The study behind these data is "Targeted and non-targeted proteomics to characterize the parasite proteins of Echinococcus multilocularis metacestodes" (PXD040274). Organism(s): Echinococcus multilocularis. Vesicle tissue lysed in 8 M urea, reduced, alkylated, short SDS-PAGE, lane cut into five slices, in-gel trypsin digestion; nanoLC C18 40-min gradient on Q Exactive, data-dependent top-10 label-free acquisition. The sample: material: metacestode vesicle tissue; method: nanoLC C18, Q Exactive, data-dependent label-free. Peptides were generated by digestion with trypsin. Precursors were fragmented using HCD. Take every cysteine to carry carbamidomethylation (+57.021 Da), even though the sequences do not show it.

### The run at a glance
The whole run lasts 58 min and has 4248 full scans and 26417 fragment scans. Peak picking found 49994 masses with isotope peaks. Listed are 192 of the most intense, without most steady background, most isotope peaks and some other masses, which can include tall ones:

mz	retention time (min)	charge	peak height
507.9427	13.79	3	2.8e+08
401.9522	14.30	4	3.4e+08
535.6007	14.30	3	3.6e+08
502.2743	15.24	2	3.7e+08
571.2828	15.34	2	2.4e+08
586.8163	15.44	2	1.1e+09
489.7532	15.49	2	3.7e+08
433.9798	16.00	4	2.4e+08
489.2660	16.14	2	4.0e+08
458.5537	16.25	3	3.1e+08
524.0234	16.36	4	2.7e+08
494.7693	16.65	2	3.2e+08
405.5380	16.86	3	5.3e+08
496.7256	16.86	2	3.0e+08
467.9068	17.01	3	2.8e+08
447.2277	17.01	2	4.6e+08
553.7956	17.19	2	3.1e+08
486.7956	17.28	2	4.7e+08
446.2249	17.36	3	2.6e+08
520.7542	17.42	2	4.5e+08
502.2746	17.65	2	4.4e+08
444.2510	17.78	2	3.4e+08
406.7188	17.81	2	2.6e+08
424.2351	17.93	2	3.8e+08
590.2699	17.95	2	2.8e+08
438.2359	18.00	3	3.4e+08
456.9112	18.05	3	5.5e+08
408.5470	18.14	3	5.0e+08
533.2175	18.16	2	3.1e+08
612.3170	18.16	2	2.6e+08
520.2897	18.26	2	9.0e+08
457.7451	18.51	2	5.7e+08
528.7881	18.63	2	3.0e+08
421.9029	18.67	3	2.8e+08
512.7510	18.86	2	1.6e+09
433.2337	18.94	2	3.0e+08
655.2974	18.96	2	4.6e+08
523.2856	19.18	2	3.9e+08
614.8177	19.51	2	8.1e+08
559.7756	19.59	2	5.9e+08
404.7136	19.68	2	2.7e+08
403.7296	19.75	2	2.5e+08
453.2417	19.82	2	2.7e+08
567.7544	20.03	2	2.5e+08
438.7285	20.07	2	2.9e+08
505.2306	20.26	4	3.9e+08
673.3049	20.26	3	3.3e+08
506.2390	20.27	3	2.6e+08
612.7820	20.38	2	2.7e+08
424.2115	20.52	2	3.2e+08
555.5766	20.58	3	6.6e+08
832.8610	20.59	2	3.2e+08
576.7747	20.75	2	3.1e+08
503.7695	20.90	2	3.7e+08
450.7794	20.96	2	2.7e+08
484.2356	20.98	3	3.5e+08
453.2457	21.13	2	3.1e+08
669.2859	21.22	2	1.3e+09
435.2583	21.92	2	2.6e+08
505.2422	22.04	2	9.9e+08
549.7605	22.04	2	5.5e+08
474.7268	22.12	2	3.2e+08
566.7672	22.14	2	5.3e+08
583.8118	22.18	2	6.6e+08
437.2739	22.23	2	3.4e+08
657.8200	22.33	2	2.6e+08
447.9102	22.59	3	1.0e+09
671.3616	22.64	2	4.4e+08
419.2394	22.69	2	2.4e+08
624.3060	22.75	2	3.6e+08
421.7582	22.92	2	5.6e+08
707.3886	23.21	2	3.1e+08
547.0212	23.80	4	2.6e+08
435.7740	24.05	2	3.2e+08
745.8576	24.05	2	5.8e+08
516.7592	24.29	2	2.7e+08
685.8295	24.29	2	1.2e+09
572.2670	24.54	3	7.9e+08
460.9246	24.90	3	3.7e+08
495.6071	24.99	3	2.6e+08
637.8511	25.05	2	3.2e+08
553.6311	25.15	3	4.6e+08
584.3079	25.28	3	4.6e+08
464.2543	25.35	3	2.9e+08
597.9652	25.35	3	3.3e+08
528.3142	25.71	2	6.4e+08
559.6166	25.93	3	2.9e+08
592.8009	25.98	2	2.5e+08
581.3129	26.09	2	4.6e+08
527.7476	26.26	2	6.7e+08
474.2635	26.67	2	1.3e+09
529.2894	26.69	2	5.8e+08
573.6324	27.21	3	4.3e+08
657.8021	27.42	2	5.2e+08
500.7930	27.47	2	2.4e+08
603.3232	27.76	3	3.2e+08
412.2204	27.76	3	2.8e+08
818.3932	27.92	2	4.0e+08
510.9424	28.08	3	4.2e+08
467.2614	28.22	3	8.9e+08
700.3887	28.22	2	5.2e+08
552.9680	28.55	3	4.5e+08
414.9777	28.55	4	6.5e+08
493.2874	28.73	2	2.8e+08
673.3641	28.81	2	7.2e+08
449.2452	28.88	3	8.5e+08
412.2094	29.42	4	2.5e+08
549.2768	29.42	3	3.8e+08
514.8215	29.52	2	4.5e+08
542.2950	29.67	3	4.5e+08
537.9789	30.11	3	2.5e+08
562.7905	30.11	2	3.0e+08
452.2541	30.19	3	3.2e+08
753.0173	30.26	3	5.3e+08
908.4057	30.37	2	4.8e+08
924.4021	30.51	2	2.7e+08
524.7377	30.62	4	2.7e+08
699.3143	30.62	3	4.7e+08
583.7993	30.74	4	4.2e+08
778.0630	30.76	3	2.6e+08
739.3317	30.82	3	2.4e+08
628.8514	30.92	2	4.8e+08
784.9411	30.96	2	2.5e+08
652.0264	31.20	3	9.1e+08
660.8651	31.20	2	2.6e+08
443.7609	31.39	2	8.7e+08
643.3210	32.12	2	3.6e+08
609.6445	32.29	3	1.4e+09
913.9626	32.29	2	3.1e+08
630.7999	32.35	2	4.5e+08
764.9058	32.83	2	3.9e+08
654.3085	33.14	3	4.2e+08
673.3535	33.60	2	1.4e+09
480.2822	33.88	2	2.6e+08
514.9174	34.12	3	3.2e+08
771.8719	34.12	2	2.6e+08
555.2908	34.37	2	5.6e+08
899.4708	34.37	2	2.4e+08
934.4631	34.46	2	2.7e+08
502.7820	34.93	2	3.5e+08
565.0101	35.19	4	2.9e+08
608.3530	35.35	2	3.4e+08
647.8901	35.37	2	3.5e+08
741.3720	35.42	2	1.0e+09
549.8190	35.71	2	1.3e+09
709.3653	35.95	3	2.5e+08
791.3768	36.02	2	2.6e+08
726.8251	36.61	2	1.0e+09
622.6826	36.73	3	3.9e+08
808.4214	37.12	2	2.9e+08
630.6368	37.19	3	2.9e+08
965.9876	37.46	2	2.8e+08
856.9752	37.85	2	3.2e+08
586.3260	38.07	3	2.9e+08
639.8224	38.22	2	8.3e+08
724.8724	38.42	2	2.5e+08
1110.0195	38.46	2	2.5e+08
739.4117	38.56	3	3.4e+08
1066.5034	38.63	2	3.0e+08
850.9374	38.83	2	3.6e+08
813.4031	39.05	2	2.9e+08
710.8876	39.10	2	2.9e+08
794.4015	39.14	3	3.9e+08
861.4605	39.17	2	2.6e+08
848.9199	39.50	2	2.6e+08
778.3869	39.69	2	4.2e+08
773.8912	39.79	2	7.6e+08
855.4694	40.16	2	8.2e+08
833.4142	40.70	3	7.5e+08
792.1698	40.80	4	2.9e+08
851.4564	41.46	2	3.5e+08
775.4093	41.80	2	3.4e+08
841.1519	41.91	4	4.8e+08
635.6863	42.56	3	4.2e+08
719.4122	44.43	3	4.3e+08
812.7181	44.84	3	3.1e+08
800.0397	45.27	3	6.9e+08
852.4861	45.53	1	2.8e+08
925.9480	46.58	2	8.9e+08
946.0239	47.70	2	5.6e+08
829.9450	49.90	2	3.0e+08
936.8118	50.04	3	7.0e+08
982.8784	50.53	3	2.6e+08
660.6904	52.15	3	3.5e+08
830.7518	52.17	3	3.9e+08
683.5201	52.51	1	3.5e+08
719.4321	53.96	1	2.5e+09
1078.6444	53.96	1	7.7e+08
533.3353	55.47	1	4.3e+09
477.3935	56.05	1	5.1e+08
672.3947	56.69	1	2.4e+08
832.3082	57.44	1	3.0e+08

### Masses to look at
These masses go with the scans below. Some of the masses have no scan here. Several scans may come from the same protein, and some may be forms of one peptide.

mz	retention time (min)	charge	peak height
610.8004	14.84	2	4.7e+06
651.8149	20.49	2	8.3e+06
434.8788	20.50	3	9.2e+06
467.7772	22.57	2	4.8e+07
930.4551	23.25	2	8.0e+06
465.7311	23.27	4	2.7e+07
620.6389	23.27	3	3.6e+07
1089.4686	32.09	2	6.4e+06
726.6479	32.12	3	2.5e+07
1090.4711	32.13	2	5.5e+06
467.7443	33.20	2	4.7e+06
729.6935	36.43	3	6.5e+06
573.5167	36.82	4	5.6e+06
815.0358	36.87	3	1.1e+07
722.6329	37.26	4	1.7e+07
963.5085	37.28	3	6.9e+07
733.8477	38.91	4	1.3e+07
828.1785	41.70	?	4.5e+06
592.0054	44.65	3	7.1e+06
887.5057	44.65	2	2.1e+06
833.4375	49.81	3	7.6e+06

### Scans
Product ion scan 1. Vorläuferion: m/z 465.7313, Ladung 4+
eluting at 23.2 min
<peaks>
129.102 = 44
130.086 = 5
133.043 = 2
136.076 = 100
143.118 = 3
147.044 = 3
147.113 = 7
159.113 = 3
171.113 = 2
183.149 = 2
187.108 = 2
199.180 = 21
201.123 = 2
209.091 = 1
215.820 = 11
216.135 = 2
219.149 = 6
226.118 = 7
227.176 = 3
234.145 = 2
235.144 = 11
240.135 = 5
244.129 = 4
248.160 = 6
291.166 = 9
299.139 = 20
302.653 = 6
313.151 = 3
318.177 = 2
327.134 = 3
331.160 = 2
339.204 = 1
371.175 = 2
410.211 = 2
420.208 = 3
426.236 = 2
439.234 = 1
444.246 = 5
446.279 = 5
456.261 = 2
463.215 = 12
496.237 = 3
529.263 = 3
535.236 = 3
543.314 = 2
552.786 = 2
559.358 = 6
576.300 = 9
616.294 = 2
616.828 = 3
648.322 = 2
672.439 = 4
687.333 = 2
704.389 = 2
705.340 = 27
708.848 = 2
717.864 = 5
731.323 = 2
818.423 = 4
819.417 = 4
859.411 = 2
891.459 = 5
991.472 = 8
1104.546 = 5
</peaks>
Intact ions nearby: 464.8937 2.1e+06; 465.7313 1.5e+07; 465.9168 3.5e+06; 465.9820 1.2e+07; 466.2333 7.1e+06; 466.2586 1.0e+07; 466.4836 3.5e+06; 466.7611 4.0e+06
Best match: YYVSDKLGDDKLGDGSK
Confidence in the match: 99%
Peak assignments:
147.113,y1
234.145,y2
291.166,y3
463.215,y5
576.300,y6
704.389,y7
819.417,y8
410.211,y8(2+)
991.472,y10
496.237,y10(2+)
331.160,y10(3+)
1104.546,y11
552.786,y11(2+)
616.828,y12(2+)
717.864,y14(2+)
327.134,b2
129.102,y1-H2O
130.086,y1-NH3
216.135,y2-H2O
708.848,y14-H2O(2+)
299.139,a2
143.118,internal LG-CO
159.113,internal VS-CO
171.113,internal LG
187.108,internal VS
244.129,internal DK
444.246,internal SDKL
136.076,immonium Y
Another precursor seems to contribute: IIGLDGDTK/2 at m/z 466.26, with b2 227.176, y2 248.160, y4 420.208, y5 535.236, y6 648.322, y7 705.340, y8 818.423

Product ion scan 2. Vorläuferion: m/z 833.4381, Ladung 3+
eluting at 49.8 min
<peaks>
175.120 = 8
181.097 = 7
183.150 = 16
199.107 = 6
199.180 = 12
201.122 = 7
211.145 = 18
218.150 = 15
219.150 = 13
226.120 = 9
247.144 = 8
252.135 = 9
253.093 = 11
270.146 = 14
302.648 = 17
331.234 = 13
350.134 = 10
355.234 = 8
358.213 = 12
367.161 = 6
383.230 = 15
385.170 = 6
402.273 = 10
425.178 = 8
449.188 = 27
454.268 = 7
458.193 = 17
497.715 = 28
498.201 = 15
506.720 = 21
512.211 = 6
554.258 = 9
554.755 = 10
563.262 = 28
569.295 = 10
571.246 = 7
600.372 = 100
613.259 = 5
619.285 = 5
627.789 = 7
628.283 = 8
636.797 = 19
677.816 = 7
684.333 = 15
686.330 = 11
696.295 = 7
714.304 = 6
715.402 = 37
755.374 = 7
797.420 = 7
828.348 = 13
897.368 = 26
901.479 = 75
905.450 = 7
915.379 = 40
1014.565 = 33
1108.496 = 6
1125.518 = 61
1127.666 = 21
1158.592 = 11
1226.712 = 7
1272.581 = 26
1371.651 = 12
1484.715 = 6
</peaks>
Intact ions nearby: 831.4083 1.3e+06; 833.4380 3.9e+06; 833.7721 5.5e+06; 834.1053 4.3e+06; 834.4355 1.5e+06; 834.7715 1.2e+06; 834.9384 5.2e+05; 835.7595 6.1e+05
Best match: HDTASTTNSPLFVLLWDPTALAK
Confidence in the match: 99%
Peak assignments:
218.150,y2
331.234,y3
402.273,y4
600.372,y6
715.402,y7
901.479,y8
1014.565,y9
1226.712,y11
253.093,b2
425.178,b4
512.211,b5
613.259,b6
714.304,b7
828.348,b8
915.379,b9
458.193,b9(2+)
506.720,b10(2+)
1125.518,b11
563.262,b11(2+)
1272.581,b12
636.797,b12(2+)
1371.651,b13
686.330,b13(2+)
201.122,y2-NH3
696.295,b7-H2O
897.368,b9-H2O
449.188,b9-H2O(2+)
497.715,b10-H2O(2+)
1108.496,b11-NH3
554.258,b11-H2O(2+)
627.789,b12-H2O(2+)
628.283,b12-NH3(2+)
677.816,b13-NH3(2+)
181.097,internal PT-H2O
183.150,internal PL-CO
199.107,internal PT
211.145,internal PL
219.150,internal FV-CO
247.144,internal FV
252.135,internal PTA-H2O
270.146,internal PTA
358.213,internal PLF
383.230,internal PTAL
385.170,internal DPTA
454.268,internal PTALA
554.755,b11-H2O(2+) 13C

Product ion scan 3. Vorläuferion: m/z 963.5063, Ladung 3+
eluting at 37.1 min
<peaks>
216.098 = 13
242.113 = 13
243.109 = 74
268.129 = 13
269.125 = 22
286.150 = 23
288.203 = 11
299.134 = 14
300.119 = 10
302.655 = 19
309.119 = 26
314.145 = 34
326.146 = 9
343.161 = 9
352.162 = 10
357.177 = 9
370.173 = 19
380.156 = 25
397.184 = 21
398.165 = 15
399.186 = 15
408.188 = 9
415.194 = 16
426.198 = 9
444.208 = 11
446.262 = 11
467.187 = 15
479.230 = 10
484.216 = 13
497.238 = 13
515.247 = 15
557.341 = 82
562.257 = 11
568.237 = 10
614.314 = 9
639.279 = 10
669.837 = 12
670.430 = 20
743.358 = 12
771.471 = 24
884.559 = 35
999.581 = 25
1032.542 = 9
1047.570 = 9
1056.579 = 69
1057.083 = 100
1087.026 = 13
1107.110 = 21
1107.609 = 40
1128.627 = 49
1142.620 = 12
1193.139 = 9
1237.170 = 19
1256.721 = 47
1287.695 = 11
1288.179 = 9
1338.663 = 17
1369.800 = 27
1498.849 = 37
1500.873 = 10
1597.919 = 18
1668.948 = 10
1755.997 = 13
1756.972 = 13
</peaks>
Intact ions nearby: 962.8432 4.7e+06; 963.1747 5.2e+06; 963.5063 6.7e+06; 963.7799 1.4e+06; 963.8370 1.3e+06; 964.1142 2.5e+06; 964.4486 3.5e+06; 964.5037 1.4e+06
Best match: AGNATSTATPSTASAVEIKEDLTLPTAIR isolated at M+2
Confidence in the match: 99%
Peak assignments:
288.203,y2
557.341,y5
670.430,y6
771.471,y7
884.559,y8
999.581,y9
1128.627,y10
1256.721,y11
1369.800,y12
1498.849,y13
1597.919,y14
1668.948,y15
1755.997,y16
1056.579,y20(2+)
1107.110,y21(2+)
1142.620,y22(2+)
1193.139,y23(2+)
243.109,b3
314.145,b4
415.194,b5
1047.570,y20-H2O(2+)
397.184,b5-H2O
398.165,b5-NH3
484.216,b6-H2O
286.150,a4
357.177,internal ATPS
444.208,internal PSTAS
515.247,internal PSTASA
1057.083,y20(2+) 13C
1107.609,y21(2+) 13C

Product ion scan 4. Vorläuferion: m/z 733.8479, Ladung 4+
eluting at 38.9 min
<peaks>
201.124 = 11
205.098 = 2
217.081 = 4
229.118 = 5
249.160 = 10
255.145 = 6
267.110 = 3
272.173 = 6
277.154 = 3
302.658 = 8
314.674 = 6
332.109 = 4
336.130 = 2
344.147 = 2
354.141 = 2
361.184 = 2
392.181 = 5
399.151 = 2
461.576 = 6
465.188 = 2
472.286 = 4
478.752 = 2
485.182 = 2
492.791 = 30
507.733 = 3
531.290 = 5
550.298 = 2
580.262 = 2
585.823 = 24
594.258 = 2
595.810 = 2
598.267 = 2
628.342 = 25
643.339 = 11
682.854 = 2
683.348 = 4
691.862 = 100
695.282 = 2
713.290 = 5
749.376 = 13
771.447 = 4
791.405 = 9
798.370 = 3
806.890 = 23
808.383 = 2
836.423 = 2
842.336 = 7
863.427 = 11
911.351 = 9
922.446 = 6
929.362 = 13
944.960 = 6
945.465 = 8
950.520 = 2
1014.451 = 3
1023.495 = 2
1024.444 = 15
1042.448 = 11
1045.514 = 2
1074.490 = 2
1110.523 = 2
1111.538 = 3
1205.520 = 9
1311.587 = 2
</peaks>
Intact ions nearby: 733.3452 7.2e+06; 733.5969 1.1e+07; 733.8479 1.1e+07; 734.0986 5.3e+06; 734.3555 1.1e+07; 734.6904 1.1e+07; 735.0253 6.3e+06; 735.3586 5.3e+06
Best match: TDDIMHESIYIDDPDADGRWITVPR isolated at M+2
Confidence in the match: 99%
Peak assignments:
272.173,y2
472.286,y4
771.447,y6
492.791,y8(2+)
550.298,y9(2+)
585.823,y10(2+)
643.339,y11(2+)
691.862,y12(2+)
461.576,y12(3+)
749.376,y13(2+)
806.890,y14(2+)
863.427,y15(2+)
944.960,y16(2+)
217.081,b2
332.109,b3
713.290,b6
842.336,b7
929.362,b8
465.188,b8(2+)
1042.448,b9
1205.520,b10
255.145,y2-NH3
682.854,y12-H2O(2+)
683.348,y12-NH3(2+)
798.370,y14-NH3(2+)
695.282,b6-H2O
911.351,b8-H2O
1024.444,b9-H2O
594.258,b10-H2O(2+)
1014.451,a9
201.124,internal SI
229.118,internal DI
249.160,internal IY-CO
267.110,internal HE
277.154,internal IY
336.130,internal HES-H2O
344.147,internal DDI
354.141,internal HES
392.181,internal YID
399.151,internal DPDA
485.182,internal MHES
945.465,y16(2+) 13C

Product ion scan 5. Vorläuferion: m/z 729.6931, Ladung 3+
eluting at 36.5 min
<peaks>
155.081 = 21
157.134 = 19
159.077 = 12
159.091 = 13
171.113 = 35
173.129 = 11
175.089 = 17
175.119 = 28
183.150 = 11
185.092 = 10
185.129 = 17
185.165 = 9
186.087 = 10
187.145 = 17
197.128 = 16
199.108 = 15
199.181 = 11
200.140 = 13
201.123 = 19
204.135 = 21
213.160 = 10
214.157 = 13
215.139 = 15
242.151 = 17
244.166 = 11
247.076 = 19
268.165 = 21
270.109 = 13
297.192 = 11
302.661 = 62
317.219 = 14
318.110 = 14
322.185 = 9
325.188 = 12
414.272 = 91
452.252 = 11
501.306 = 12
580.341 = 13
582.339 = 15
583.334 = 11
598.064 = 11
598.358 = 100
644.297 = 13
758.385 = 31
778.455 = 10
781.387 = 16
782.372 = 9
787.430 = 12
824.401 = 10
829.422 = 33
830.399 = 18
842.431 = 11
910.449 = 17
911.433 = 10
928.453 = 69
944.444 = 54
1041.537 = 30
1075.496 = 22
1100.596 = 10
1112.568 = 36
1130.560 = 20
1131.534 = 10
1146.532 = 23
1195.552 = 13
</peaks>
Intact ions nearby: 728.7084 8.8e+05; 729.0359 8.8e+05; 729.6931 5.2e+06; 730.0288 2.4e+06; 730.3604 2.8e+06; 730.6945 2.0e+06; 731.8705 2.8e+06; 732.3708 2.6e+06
Best match: KPFGTYSFIAMDACPSPGIK
Confidence in the match: 99%
Peak assignments:
317.219,y3
414.272,y4
501.306,y5
598.358,y6
758.385,y7
829.422,y8
944.444,y9
1075.496,y10
1146.532,y11
781.387,b7
928.453,b8
1041.537,b9
1112.568,b10
242.151,y5-H2O(2+)
580.341,y6-H2O
910.449,b8-H2O
911.433,b8-NH3
155.081,internal PG
157.134,internal IA-CO
159.077,internal GT
171.113,internal GI
185.092,internal PS
185.129,internal IA
247.076,internal MD
268.165,internal PGI
318.110,internal AMD
452.252,internal PSPGI

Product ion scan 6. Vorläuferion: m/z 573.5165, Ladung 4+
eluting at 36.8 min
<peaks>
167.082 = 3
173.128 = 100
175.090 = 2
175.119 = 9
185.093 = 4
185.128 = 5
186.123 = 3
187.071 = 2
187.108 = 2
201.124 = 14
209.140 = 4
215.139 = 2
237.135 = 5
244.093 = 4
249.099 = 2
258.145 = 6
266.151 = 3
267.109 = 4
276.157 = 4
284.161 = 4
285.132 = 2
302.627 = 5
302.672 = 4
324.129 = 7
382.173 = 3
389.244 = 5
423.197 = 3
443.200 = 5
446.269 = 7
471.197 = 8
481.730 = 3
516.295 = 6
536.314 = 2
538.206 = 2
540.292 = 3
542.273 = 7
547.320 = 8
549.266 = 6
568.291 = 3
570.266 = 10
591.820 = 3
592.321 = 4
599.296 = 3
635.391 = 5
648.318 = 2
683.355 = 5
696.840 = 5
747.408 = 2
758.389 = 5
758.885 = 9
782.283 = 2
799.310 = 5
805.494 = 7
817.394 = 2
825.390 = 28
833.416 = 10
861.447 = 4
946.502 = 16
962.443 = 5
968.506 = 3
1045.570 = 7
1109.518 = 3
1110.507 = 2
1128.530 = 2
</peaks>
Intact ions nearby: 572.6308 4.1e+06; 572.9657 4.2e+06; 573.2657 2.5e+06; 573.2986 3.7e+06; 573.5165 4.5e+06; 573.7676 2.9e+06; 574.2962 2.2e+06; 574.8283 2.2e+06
Best match: GNHDNFNVPSVFHPENYFR isolated at M+1
Confidence in the match: 99%
Peak assignments:
175.119,y1
599.296,y4
825.390,y6
962.443,y7
481.730,y7(2+)
1109.518,y8
648.318,y10(2+)
696.840,y11(2+)
538.206,b5
799.310,b7
782.283,b7-NH3

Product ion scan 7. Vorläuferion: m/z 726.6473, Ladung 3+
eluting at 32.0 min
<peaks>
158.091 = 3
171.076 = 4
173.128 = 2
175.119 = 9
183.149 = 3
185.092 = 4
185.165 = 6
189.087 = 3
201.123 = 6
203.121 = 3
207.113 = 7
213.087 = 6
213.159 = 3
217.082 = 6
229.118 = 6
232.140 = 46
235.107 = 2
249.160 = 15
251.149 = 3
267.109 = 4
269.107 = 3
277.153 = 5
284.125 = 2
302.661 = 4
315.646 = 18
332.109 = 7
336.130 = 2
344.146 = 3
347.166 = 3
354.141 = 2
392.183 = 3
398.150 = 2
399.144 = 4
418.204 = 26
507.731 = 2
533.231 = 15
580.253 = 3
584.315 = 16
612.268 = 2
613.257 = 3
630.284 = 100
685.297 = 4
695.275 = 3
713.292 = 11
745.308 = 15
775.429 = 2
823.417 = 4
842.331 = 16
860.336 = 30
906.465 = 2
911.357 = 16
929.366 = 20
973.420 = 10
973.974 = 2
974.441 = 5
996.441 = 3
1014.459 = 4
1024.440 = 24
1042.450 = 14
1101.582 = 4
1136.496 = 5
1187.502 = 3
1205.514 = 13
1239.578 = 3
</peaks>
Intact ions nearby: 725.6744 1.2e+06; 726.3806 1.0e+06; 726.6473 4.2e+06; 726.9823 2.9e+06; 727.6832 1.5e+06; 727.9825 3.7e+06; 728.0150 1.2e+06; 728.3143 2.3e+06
Best match: TDDIMHESIYIDDPDADGR
Confidence in the match: 99%
Peak assignments:
175.119,y1
232.140,y2
347.166,y3
418.204,y4
533.231,y5
630.284,y6
315.646,y6(2+)
745.308,y7
860.336,y8
973.420,y9
217.082,b2
332.109,b3
713.292,b6
842.331,b7
929.366,b8
1042.450,b9
1205.514,b10
158.091,y1-NH3
612.268,y6-H2O
613.257,y6-NH3
695.275,b6-H2O
911.357,b8-H2O
1024.440,b9-H2O
1187.502,b10-H2O
189.087,a2
685.297,a6
1014.459,a9
173.128,internal SI-CO
185.092,internal DP-CO
201.123,internal SI
213.087,internal DP
229.118,internal DI
249.160,internal IY-CO
267.109,internal HE
269.107,internal MH
277.153,internal IY
284.125,internal PDA
336.130,internal HES-H2O
344.146,internal DDI
354.141,internal HES
392.183,internal YID
398.150,internal MHE

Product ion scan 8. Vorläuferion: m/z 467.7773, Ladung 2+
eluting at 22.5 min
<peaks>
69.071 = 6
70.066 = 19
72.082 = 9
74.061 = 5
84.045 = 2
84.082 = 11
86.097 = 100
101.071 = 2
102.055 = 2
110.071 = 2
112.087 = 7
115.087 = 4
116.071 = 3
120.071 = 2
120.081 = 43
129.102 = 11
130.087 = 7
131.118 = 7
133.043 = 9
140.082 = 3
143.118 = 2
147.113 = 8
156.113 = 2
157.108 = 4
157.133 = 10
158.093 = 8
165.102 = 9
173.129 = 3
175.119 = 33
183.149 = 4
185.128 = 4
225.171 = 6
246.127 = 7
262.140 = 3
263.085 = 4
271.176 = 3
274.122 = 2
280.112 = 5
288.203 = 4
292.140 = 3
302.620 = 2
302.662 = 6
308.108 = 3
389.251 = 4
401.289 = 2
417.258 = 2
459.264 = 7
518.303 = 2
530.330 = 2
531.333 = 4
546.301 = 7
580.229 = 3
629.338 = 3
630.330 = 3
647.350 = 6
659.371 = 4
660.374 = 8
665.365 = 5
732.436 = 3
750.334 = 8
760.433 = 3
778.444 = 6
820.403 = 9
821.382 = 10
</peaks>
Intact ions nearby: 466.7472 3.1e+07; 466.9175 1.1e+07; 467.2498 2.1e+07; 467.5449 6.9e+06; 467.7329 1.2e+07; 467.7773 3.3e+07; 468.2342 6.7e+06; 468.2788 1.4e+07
Best match: RLFETLR
Confidence in the match: 98%
Peak assignments:
175.119,y1
288.203,y2
389.251,y3
665.365,y5
778.444,y6
417.258,b3
546.301,b4
647.350,b5
760.433,b6
157.108,y1-H2O
158.093,y1-NH3
271.176,y2-NH3
629.338,b5-H2O
630.330,b5-NH3
732.436,a6
459.264,parent-NH3(2+)
74.061,immonium T
84.045,immonium E-H2O
86.097,immonium L/I
102.055,immonium E
112.087,immonium R-NH3
120.081,immonium F

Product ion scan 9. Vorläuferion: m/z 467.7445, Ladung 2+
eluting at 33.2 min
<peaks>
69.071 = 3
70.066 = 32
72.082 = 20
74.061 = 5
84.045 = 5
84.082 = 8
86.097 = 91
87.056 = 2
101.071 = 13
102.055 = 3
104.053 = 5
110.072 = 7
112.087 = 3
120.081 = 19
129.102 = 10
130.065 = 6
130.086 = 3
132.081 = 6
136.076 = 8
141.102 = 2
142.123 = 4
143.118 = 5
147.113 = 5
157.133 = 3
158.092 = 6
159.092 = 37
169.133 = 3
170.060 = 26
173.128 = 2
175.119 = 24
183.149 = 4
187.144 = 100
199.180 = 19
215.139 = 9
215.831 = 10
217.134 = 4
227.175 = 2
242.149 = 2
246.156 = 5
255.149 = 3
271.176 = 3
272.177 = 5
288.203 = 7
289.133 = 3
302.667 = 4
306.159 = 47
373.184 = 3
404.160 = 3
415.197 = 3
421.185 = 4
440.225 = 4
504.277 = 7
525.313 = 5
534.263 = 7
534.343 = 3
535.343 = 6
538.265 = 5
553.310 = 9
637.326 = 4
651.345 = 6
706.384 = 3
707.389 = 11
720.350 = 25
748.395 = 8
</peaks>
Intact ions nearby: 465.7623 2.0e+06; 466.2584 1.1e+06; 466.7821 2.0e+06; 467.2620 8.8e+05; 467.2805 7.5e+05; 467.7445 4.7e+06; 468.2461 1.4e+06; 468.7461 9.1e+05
Best match: TIWLDMR
Confidence in the match: 99%
Peak assignments:
175.119,y1
306.159,y2
421.185,y3
720.350,y5
215.139,b2
158.092,y1-NH3
289.133,y2-NH3
404.160,y3-NH3
74.061,a1
187.144,a2
415.197,internal WLD
86.097,immonium L/I
104.053,immonium M
112.087,immonium R-NH3
159.092,immonium W

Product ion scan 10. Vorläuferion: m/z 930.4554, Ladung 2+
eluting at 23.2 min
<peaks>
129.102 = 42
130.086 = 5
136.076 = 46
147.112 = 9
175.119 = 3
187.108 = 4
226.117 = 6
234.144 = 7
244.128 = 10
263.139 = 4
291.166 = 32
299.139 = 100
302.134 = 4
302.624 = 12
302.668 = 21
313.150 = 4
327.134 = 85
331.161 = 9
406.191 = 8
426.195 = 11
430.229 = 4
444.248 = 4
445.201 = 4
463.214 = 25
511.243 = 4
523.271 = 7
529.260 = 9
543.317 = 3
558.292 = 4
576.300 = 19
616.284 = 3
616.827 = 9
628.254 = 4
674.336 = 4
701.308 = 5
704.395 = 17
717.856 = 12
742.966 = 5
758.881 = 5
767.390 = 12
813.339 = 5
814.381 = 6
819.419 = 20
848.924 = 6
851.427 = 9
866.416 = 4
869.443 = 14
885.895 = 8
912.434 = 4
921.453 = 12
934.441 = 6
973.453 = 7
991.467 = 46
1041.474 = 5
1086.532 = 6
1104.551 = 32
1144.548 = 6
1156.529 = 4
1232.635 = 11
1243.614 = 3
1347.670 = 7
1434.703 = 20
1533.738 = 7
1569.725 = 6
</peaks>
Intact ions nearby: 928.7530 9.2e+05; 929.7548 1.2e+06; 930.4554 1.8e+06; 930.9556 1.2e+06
Same neutral mass as scan 1, at another charge and at about the same time. Recurring here: scan 1's y5, y6, y7, y8, y10, y11, y12(2+) and y14(2+).
Best match: YYVSDKLGDDKLGDGSK
Confidence in the match: 99%
Peak assignments:
147.112,y1
234.144,y2
291.166,y3
406.191,y4
463.214,y5
576.300,y6
704.395,y7
819.419,y8
934.441,y9
991.467,y10
1104.551,y11
1232.635,y12
616.827,y12(2+)
1347.670,y13
674.336,y13(2+)
1434.703,y14
717.856,y14(2+)
767.390,y15(2+)
848.924,y16(2+)
327.134,b2
426.195,b3
628.254,b5
869.443,b7
1041.474,b9
1156.529,b10
1569.725,b14
129.102,y1-H2O
130.086,y1-NH3
445.201,y5-H2O
558.292,y6-H2O
973.453,y10-H2O
1086.532,y11-H2O
758.881,y15-NH3(2+)
851.427,b7-H2O
299.139,a2
921.453,parent-H2O(2+)
187.108,internal VS
244.128,internal DK
263.139,internal YV
302.134,internal VSD
313.150,internal SDK-H2O
331.161,internal SDK
430.229,internal VSDK
444.248,internal SDKL
136.076,immonium Y

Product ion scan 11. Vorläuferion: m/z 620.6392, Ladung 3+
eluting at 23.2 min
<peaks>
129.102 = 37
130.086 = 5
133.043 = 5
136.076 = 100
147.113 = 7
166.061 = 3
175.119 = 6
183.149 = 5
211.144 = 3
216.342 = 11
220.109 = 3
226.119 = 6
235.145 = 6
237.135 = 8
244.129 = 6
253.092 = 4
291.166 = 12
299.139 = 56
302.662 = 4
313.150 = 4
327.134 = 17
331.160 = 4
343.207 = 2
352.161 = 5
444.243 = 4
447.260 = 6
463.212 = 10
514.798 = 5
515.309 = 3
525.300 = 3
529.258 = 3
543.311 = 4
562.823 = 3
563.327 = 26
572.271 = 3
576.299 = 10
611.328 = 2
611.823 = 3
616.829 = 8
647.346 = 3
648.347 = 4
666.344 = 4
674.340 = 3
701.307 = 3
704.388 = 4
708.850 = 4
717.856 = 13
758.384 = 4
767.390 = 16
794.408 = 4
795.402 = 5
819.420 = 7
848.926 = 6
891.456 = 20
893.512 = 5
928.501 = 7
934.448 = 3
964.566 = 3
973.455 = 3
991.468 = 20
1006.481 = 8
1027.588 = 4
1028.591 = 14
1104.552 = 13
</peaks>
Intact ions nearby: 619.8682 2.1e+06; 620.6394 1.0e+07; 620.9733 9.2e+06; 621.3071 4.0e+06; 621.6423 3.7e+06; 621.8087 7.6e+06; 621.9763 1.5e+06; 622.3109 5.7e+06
The same neutral mass as scan 1, in a different charge state and at about the same time. Shared peaks include scan 1's y5, y6, y7, y8, y10, y11, y12(2+) and y14(2+).
Best match: YYVSDKLGDDKLGDGSK
Confidence in the match: 99%
Peak assignments:
147.113,y1
291.166,y3
463.212,y5
576.299,y6
704.388,y7
819.420,y8
934.448,y9
991.468,y10
1104.552,y11
616.829,y12(2+)
674.340,y13(2+)
717.856,y14(2+)
767.390,y15(2+)
848.926,y16(2+)
327.134,b2
129.102,y1-H2O
130.086,y1-NH3
973.455,y10-H2O
708.850,y14-H2O(2+)
758.384,y15-H2O(2+)
299.139,a2
244.129,internal DK
313.150,internal SDK-H2O
331.160,internal SDK
444.243,internal SDKL
136.076,immonium Y

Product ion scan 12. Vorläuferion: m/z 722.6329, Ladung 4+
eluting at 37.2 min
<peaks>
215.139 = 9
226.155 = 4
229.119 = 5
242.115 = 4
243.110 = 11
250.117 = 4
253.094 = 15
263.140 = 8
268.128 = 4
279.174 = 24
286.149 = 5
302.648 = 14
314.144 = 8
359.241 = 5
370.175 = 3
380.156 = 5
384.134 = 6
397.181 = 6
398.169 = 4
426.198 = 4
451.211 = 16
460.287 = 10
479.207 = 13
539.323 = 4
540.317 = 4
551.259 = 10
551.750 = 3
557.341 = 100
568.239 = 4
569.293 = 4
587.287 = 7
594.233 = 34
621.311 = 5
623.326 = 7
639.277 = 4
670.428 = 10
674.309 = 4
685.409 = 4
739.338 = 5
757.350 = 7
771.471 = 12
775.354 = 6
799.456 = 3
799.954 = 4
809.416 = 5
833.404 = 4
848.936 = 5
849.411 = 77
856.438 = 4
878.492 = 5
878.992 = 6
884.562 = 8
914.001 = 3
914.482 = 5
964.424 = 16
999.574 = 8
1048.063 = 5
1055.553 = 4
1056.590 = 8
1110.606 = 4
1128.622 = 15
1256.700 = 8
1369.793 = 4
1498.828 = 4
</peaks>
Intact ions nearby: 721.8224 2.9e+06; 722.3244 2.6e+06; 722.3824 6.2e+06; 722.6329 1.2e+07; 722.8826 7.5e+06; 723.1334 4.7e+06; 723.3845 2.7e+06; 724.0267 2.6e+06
Best match: AGNATSTATPSTASAVEIKEDLTLPTAIR isolated at M+1
Confidence in the match: 99%
Peak assignments:
359.241,y3
460.287,y4
557.341,y5
279.174,y5(2+)
670.428,y6
771.471,y7
884.562,y8
999.574,y9
1128.622,y10
1256.700,y11
1369.793,y12
685.409,y12(2+)
1498.828,y13
799.456,y14(2+)
878.492,y16(2+)
914.001,y17(2+)
1056.590,y20(2+)
243.110,b3
314.144,b4
674.309,b8
775.354,b9
539.323,y5-H2O
540.317,y5-NH3
1110.606,y10-H2O
1048.063,y20-NH3(2+)
397.181,b5-H2O
398.169,b5-NH3
757.350,b9-H2O
286.149,a4
215.139,internal LT
229.119,internal VE
799.954,y14(2+) 13C
878.992,y16(2+) 13C

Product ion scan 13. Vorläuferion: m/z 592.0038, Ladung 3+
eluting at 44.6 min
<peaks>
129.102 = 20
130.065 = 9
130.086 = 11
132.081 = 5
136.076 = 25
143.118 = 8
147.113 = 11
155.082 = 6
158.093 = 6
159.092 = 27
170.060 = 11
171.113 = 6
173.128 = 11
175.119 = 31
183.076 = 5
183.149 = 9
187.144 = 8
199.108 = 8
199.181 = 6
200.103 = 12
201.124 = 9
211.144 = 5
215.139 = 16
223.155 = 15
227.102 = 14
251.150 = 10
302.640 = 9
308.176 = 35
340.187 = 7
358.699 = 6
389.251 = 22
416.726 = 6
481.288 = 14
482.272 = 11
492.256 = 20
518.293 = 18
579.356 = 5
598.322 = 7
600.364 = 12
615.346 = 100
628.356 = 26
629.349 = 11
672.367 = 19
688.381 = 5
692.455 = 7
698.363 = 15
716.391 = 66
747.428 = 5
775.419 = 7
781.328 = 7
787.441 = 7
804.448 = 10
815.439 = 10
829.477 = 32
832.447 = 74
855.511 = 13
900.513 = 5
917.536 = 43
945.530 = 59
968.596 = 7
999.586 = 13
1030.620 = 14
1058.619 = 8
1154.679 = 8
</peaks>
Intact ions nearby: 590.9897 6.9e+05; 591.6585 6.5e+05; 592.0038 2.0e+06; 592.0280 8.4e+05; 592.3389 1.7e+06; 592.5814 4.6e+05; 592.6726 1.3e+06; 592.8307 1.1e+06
Best match: RPLNFFGLITPELTR
Confidence in the match: 99%
Peak assignments:
175.119,y1
389.251,y3
518.293,y4
615.346,y5
308.176,y5(2+)
716.391,y6
358.699,y6(2+)
829.477,y7
999.586,y9
481.288,b4
628.356,b5
775.419,b6
832.447,b7
416.726,b7(2+)
945.530,b8
1058.619,b9
158.093,y1-NH3
598.322,y5-NH3
600.364,a5
747.428,a6
804.448,a7
917.536,a8
1030.620,a9
143.118,internal GL-CO
171.113,internal GL
183.149,internal PL-CO
187.144,internal IT-CO
199.108,internal TP
211.144,internal PL
215.139,internal IT
227.102,internal PE
340.187,internal PEL

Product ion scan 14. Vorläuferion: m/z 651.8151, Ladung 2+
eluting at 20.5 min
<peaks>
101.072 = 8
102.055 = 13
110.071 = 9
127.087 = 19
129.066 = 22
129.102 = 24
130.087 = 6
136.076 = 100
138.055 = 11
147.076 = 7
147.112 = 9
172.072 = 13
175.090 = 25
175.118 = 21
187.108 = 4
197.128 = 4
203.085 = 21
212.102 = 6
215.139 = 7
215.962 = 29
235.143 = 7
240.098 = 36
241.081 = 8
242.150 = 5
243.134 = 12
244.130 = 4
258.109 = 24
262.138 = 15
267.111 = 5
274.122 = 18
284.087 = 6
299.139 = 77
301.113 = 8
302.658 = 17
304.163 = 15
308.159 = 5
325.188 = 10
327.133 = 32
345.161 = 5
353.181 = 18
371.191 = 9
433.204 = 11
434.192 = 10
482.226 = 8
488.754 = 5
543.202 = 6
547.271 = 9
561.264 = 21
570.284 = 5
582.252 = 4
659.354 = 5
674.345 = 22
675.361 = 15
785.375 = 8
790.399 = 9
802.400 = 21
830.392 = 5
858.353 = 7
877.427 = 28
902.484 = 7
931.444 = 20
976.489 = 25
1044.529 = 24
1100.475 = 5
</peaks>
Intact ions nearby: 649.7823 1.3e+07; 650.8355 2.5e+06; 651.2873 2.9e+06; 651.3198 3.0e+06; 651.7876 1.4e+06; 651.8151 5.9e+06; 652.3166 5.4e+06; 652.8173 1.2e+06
Compared with scan 11, the neutral mass is about 557.28 Da lighter. Shared peaks include that scan's b2 and y1. Moved by the same mass, divided by the ion's charge: scan 11's y8 to 262.138 (y2 here), y10 to 434.192 (y4 here), y11 to 547.271 (y5 here), y15(2+) to 488.754 (y9(2+) here), y16(2+) to 570.284 (y10(2+) here).
Best match: YYVSDKLGDDK
Confidence in the match: 99%
Peak assignments:
147.112,y1
262.138,y2
434.192,y4
547.271,y5
675.361,y6
790.399,y7
877.427,y8
976.489,y9
488.754,y9(2+)
570.284,y10(2+)
327.133,b2
129.102,y1-H2O
130.087,y1-NH3
244.130,y2-H2O
299.139,a2
136.076,immonium Y

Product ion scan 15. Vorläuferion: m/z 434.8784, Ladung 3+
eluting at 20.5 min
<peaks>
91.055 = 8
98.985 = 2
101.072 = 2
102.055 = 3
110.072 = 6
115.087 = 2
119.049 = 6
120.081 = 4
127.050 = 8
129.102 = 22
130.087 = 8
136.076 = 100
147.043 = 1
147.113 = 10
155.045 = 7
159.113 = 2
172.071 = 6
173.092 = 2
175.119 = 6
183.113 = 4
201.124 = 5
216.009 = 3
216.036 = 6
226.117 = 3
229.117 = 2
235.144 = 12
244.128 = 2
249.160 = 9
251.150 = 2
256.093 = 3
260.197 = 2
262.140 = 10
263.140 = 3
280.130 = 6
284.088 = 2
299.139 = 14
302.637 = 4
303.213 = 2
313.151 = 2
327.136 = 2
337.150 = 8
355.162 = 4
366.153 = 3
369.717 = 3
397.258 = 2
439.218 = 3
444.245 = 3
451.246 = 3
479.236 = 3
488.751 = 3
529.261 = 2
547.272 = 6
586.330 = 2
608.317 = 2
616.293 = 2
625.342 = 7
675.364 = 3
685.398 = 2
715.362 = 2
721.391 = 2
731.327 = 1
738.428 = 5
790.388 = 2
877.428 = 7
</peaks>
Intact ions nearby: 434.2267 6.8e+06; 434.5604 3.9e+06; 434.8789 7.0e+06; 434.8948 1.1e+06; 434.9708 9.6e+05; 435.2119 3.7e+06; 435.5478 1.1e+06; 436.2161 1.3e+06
The same neutral mass as scan 14, in a different charge state and at about the same time. Recurring here: scan 14's b2, y1, y2, y5, y6, y7, y8 and y9(2+).
Best match: YYVSDKLGDDK
Confidence in the match: 99%
Peak assignments:
147.113,y1
262.140,y2
547.272,y5
675.364,y6
790.388,y7
877.428,y8
439.218,y8(2+)
488.751,y9(2+)
327.136,b2
129.102,y1-H2O
130.087,y1-NH3
244.128,y2-H2O
529.261,y5-H2O
299.139,a2
235.144,internal YV-CO
263.140,internal YV
444.245,internal SDKL
136.076,immonium Y

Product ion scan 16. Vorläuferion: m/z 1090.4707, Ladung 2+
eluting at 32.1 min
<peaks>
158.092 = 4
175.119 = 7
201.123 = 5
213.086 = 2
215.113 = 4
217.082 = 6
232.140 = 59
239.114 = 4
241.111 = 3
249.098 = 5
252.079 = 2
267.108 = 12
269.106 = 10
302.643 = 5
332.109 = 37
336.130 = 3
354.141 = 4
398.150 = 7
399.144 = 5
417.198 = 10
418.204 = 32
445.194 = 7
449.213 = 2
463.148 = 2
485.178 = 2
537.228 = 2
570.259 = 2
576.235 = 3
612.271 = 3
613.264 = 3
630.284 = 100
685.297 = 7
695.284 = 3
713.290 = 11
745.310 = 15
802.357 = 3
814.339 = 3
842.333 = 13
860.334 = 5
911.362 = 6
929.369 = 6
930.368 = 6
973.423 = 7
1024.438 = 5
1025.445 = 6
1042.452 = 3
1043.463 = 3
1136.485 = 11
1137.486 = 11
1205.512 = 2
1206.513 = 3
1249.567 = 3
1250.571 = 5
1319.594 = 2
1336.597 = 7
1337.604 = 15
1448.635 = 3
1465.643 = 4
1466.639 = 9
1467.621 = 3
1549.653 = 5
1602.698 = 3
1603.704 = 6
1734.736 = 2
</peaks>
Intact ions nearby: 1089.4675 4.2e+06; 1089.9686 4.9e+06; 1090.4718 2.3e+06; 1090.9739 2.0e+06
Best match: TDDIMHESIYIDDPDADGR isolated at M+2
Confidence in the match: 99%
Peak assignments:
175.119,y1
232.140,y2
418.204,y4
630.284,y6
745.310,y7
860.334,y8
973.423,y9
1136.485,y10
1249.567,y11
1336.597,y12
1465.643,y13
1602.698,y14
217.082,b2
332.109,b3
445.194,b4
576.235,b5
713.290,b6
842.333,b7
929.369,b8
1042.452,b9
1205.512,b10
158.092,y1-NH3
215.113,y2-NH3
612.271,y6-H2O
613.264,y6-NH3
695.284,b6-H2O
911.362,b8-H2O
1024.438,b9-H2O
417.198,a4
685.297,a6
814.339,a7
201.123,internal SI
213.086,internal DP
239.114,internal HE-CO
241.111,internal MH-CO
249.098,internal HE-H2O
267.108,internal HE
269.106,internal MH
336.130,internal HES-H2O
354.141,internal HES
398.150,internal MHE
485.178,internal MHES
930.368,b8 13C
1025.445,b9-H2O 13C
1043.463,b9 13C
1137.486,y10 13C
1206.513,b10 13C
1250.571,y11 13C
1337.604,y12 13C
1466.639,y13 13C
1603.704,y14 13C

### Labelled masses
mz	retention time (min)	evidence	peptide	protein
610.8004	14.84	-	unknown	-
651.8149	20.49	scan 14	YYVSDKLGDDK	Asparagine--tRNA ligase, cytoplasmic (A0A068Y2U0)
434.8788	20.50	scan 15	YYVSDKLGDDK	Asparagine--tRNA ligase, cytoplasmic (A0A068Y2U0)
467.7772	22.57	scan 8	RLFETLR	Asparagine--tRNA ligase, cytoplasmic (A0A068Y2U0)
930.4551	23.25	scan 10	YYVSDKLGDDKLGDGSK	Asparagine--tRNA ligase, cytoplasmic (A0A068Y2U0)
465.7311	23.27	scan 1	YYVSDKLGDDKLGDGSK	Asparagine--tRNA ligase, cytoplasmic (A0A068Y2U0)
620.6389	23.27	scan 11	YYVSDKLGDDKLGDGSK	Asparagine--tRNA ligase, cytoplasmic (A0A068Y2U0)
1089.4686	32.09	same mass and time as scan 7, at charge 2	TDDIMHESIYIDDPDADGR	Asparagine--tRNA ligase, cytoplasmic (A0A068Y2U0)
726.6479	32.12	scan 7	TDDIMHESIYIDDPDADGR	Asparagine--tRNA ligase, cytoplasmic (A0A068Y2U0)
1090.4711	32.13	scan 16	TDDIMHESIYIDDPDADGR isolated at M+2	Asparagine--tRNA ligase, cytoplasmic (A0A068Y2U0)
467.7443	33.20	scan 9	TIWLDMR	Transmembrane protein 62 (A0A068YC35)
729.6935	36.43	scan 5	KPFGTYSFIAMDACPSPGIK	Transmembrane protein 62 (A0A068YC35)
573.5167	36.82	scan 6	GNHDNFNVPSVFHPENYFR isolated at M+1	Transmembrane protein 62 (A0A068YC35)
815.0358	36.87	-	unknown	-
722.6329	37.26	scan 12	AGNATSTATPSTASAVEIKEDLTLPTAIR isolated at M+1	Asparagine--tRNA ligase, cytoplasmic (A0A068Y2U0)
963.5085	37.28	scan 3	AGNATSTATPSTASAVEIKEDLTLPTAIR isolated at M+2	Asparagine--tRNA ligase, cytoplasmic (A0A068Y2U0)
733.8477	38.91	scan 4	TDDIMHESIYIDDPDADGRWITVPR isolated at M+2	Asparagine--tRNA ligase, cytoplasmic (A0A068Y2U0)
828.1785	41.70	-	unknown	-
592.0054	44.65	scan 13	RPLNFFGLITPELTR	Transmembrane protein 62 (A0A068YC35)
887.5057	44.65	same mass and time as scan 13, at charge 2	RPLNFFGLITPELTR	Transmembrane protein 62 (A0A068YC35)
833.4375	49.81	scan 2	HDTASTTNSPLFVLLWDPTALAK	Transmembrane protein 62 (A0A068YC35)

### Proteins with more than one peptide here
- Scans 1, 3, 4, 7, 8, 10, 11, 12, 14, 15 and 16: 6 peptides of Asparagine--tRNA ligase, cytoplasmic (EmuJ_000348300, A0A068Y2U0). These scans cover residues 25-41, 50-81 and 98-126 of its 559 residues.
- Scans 2, 5, 6, 9 and 13: 5 peptides of Transmembrane protein 62 (EmuJ_000742000, A0A068YC35). These scans cover residues 136-161, 180-214 and 381-403 of its 671 residues.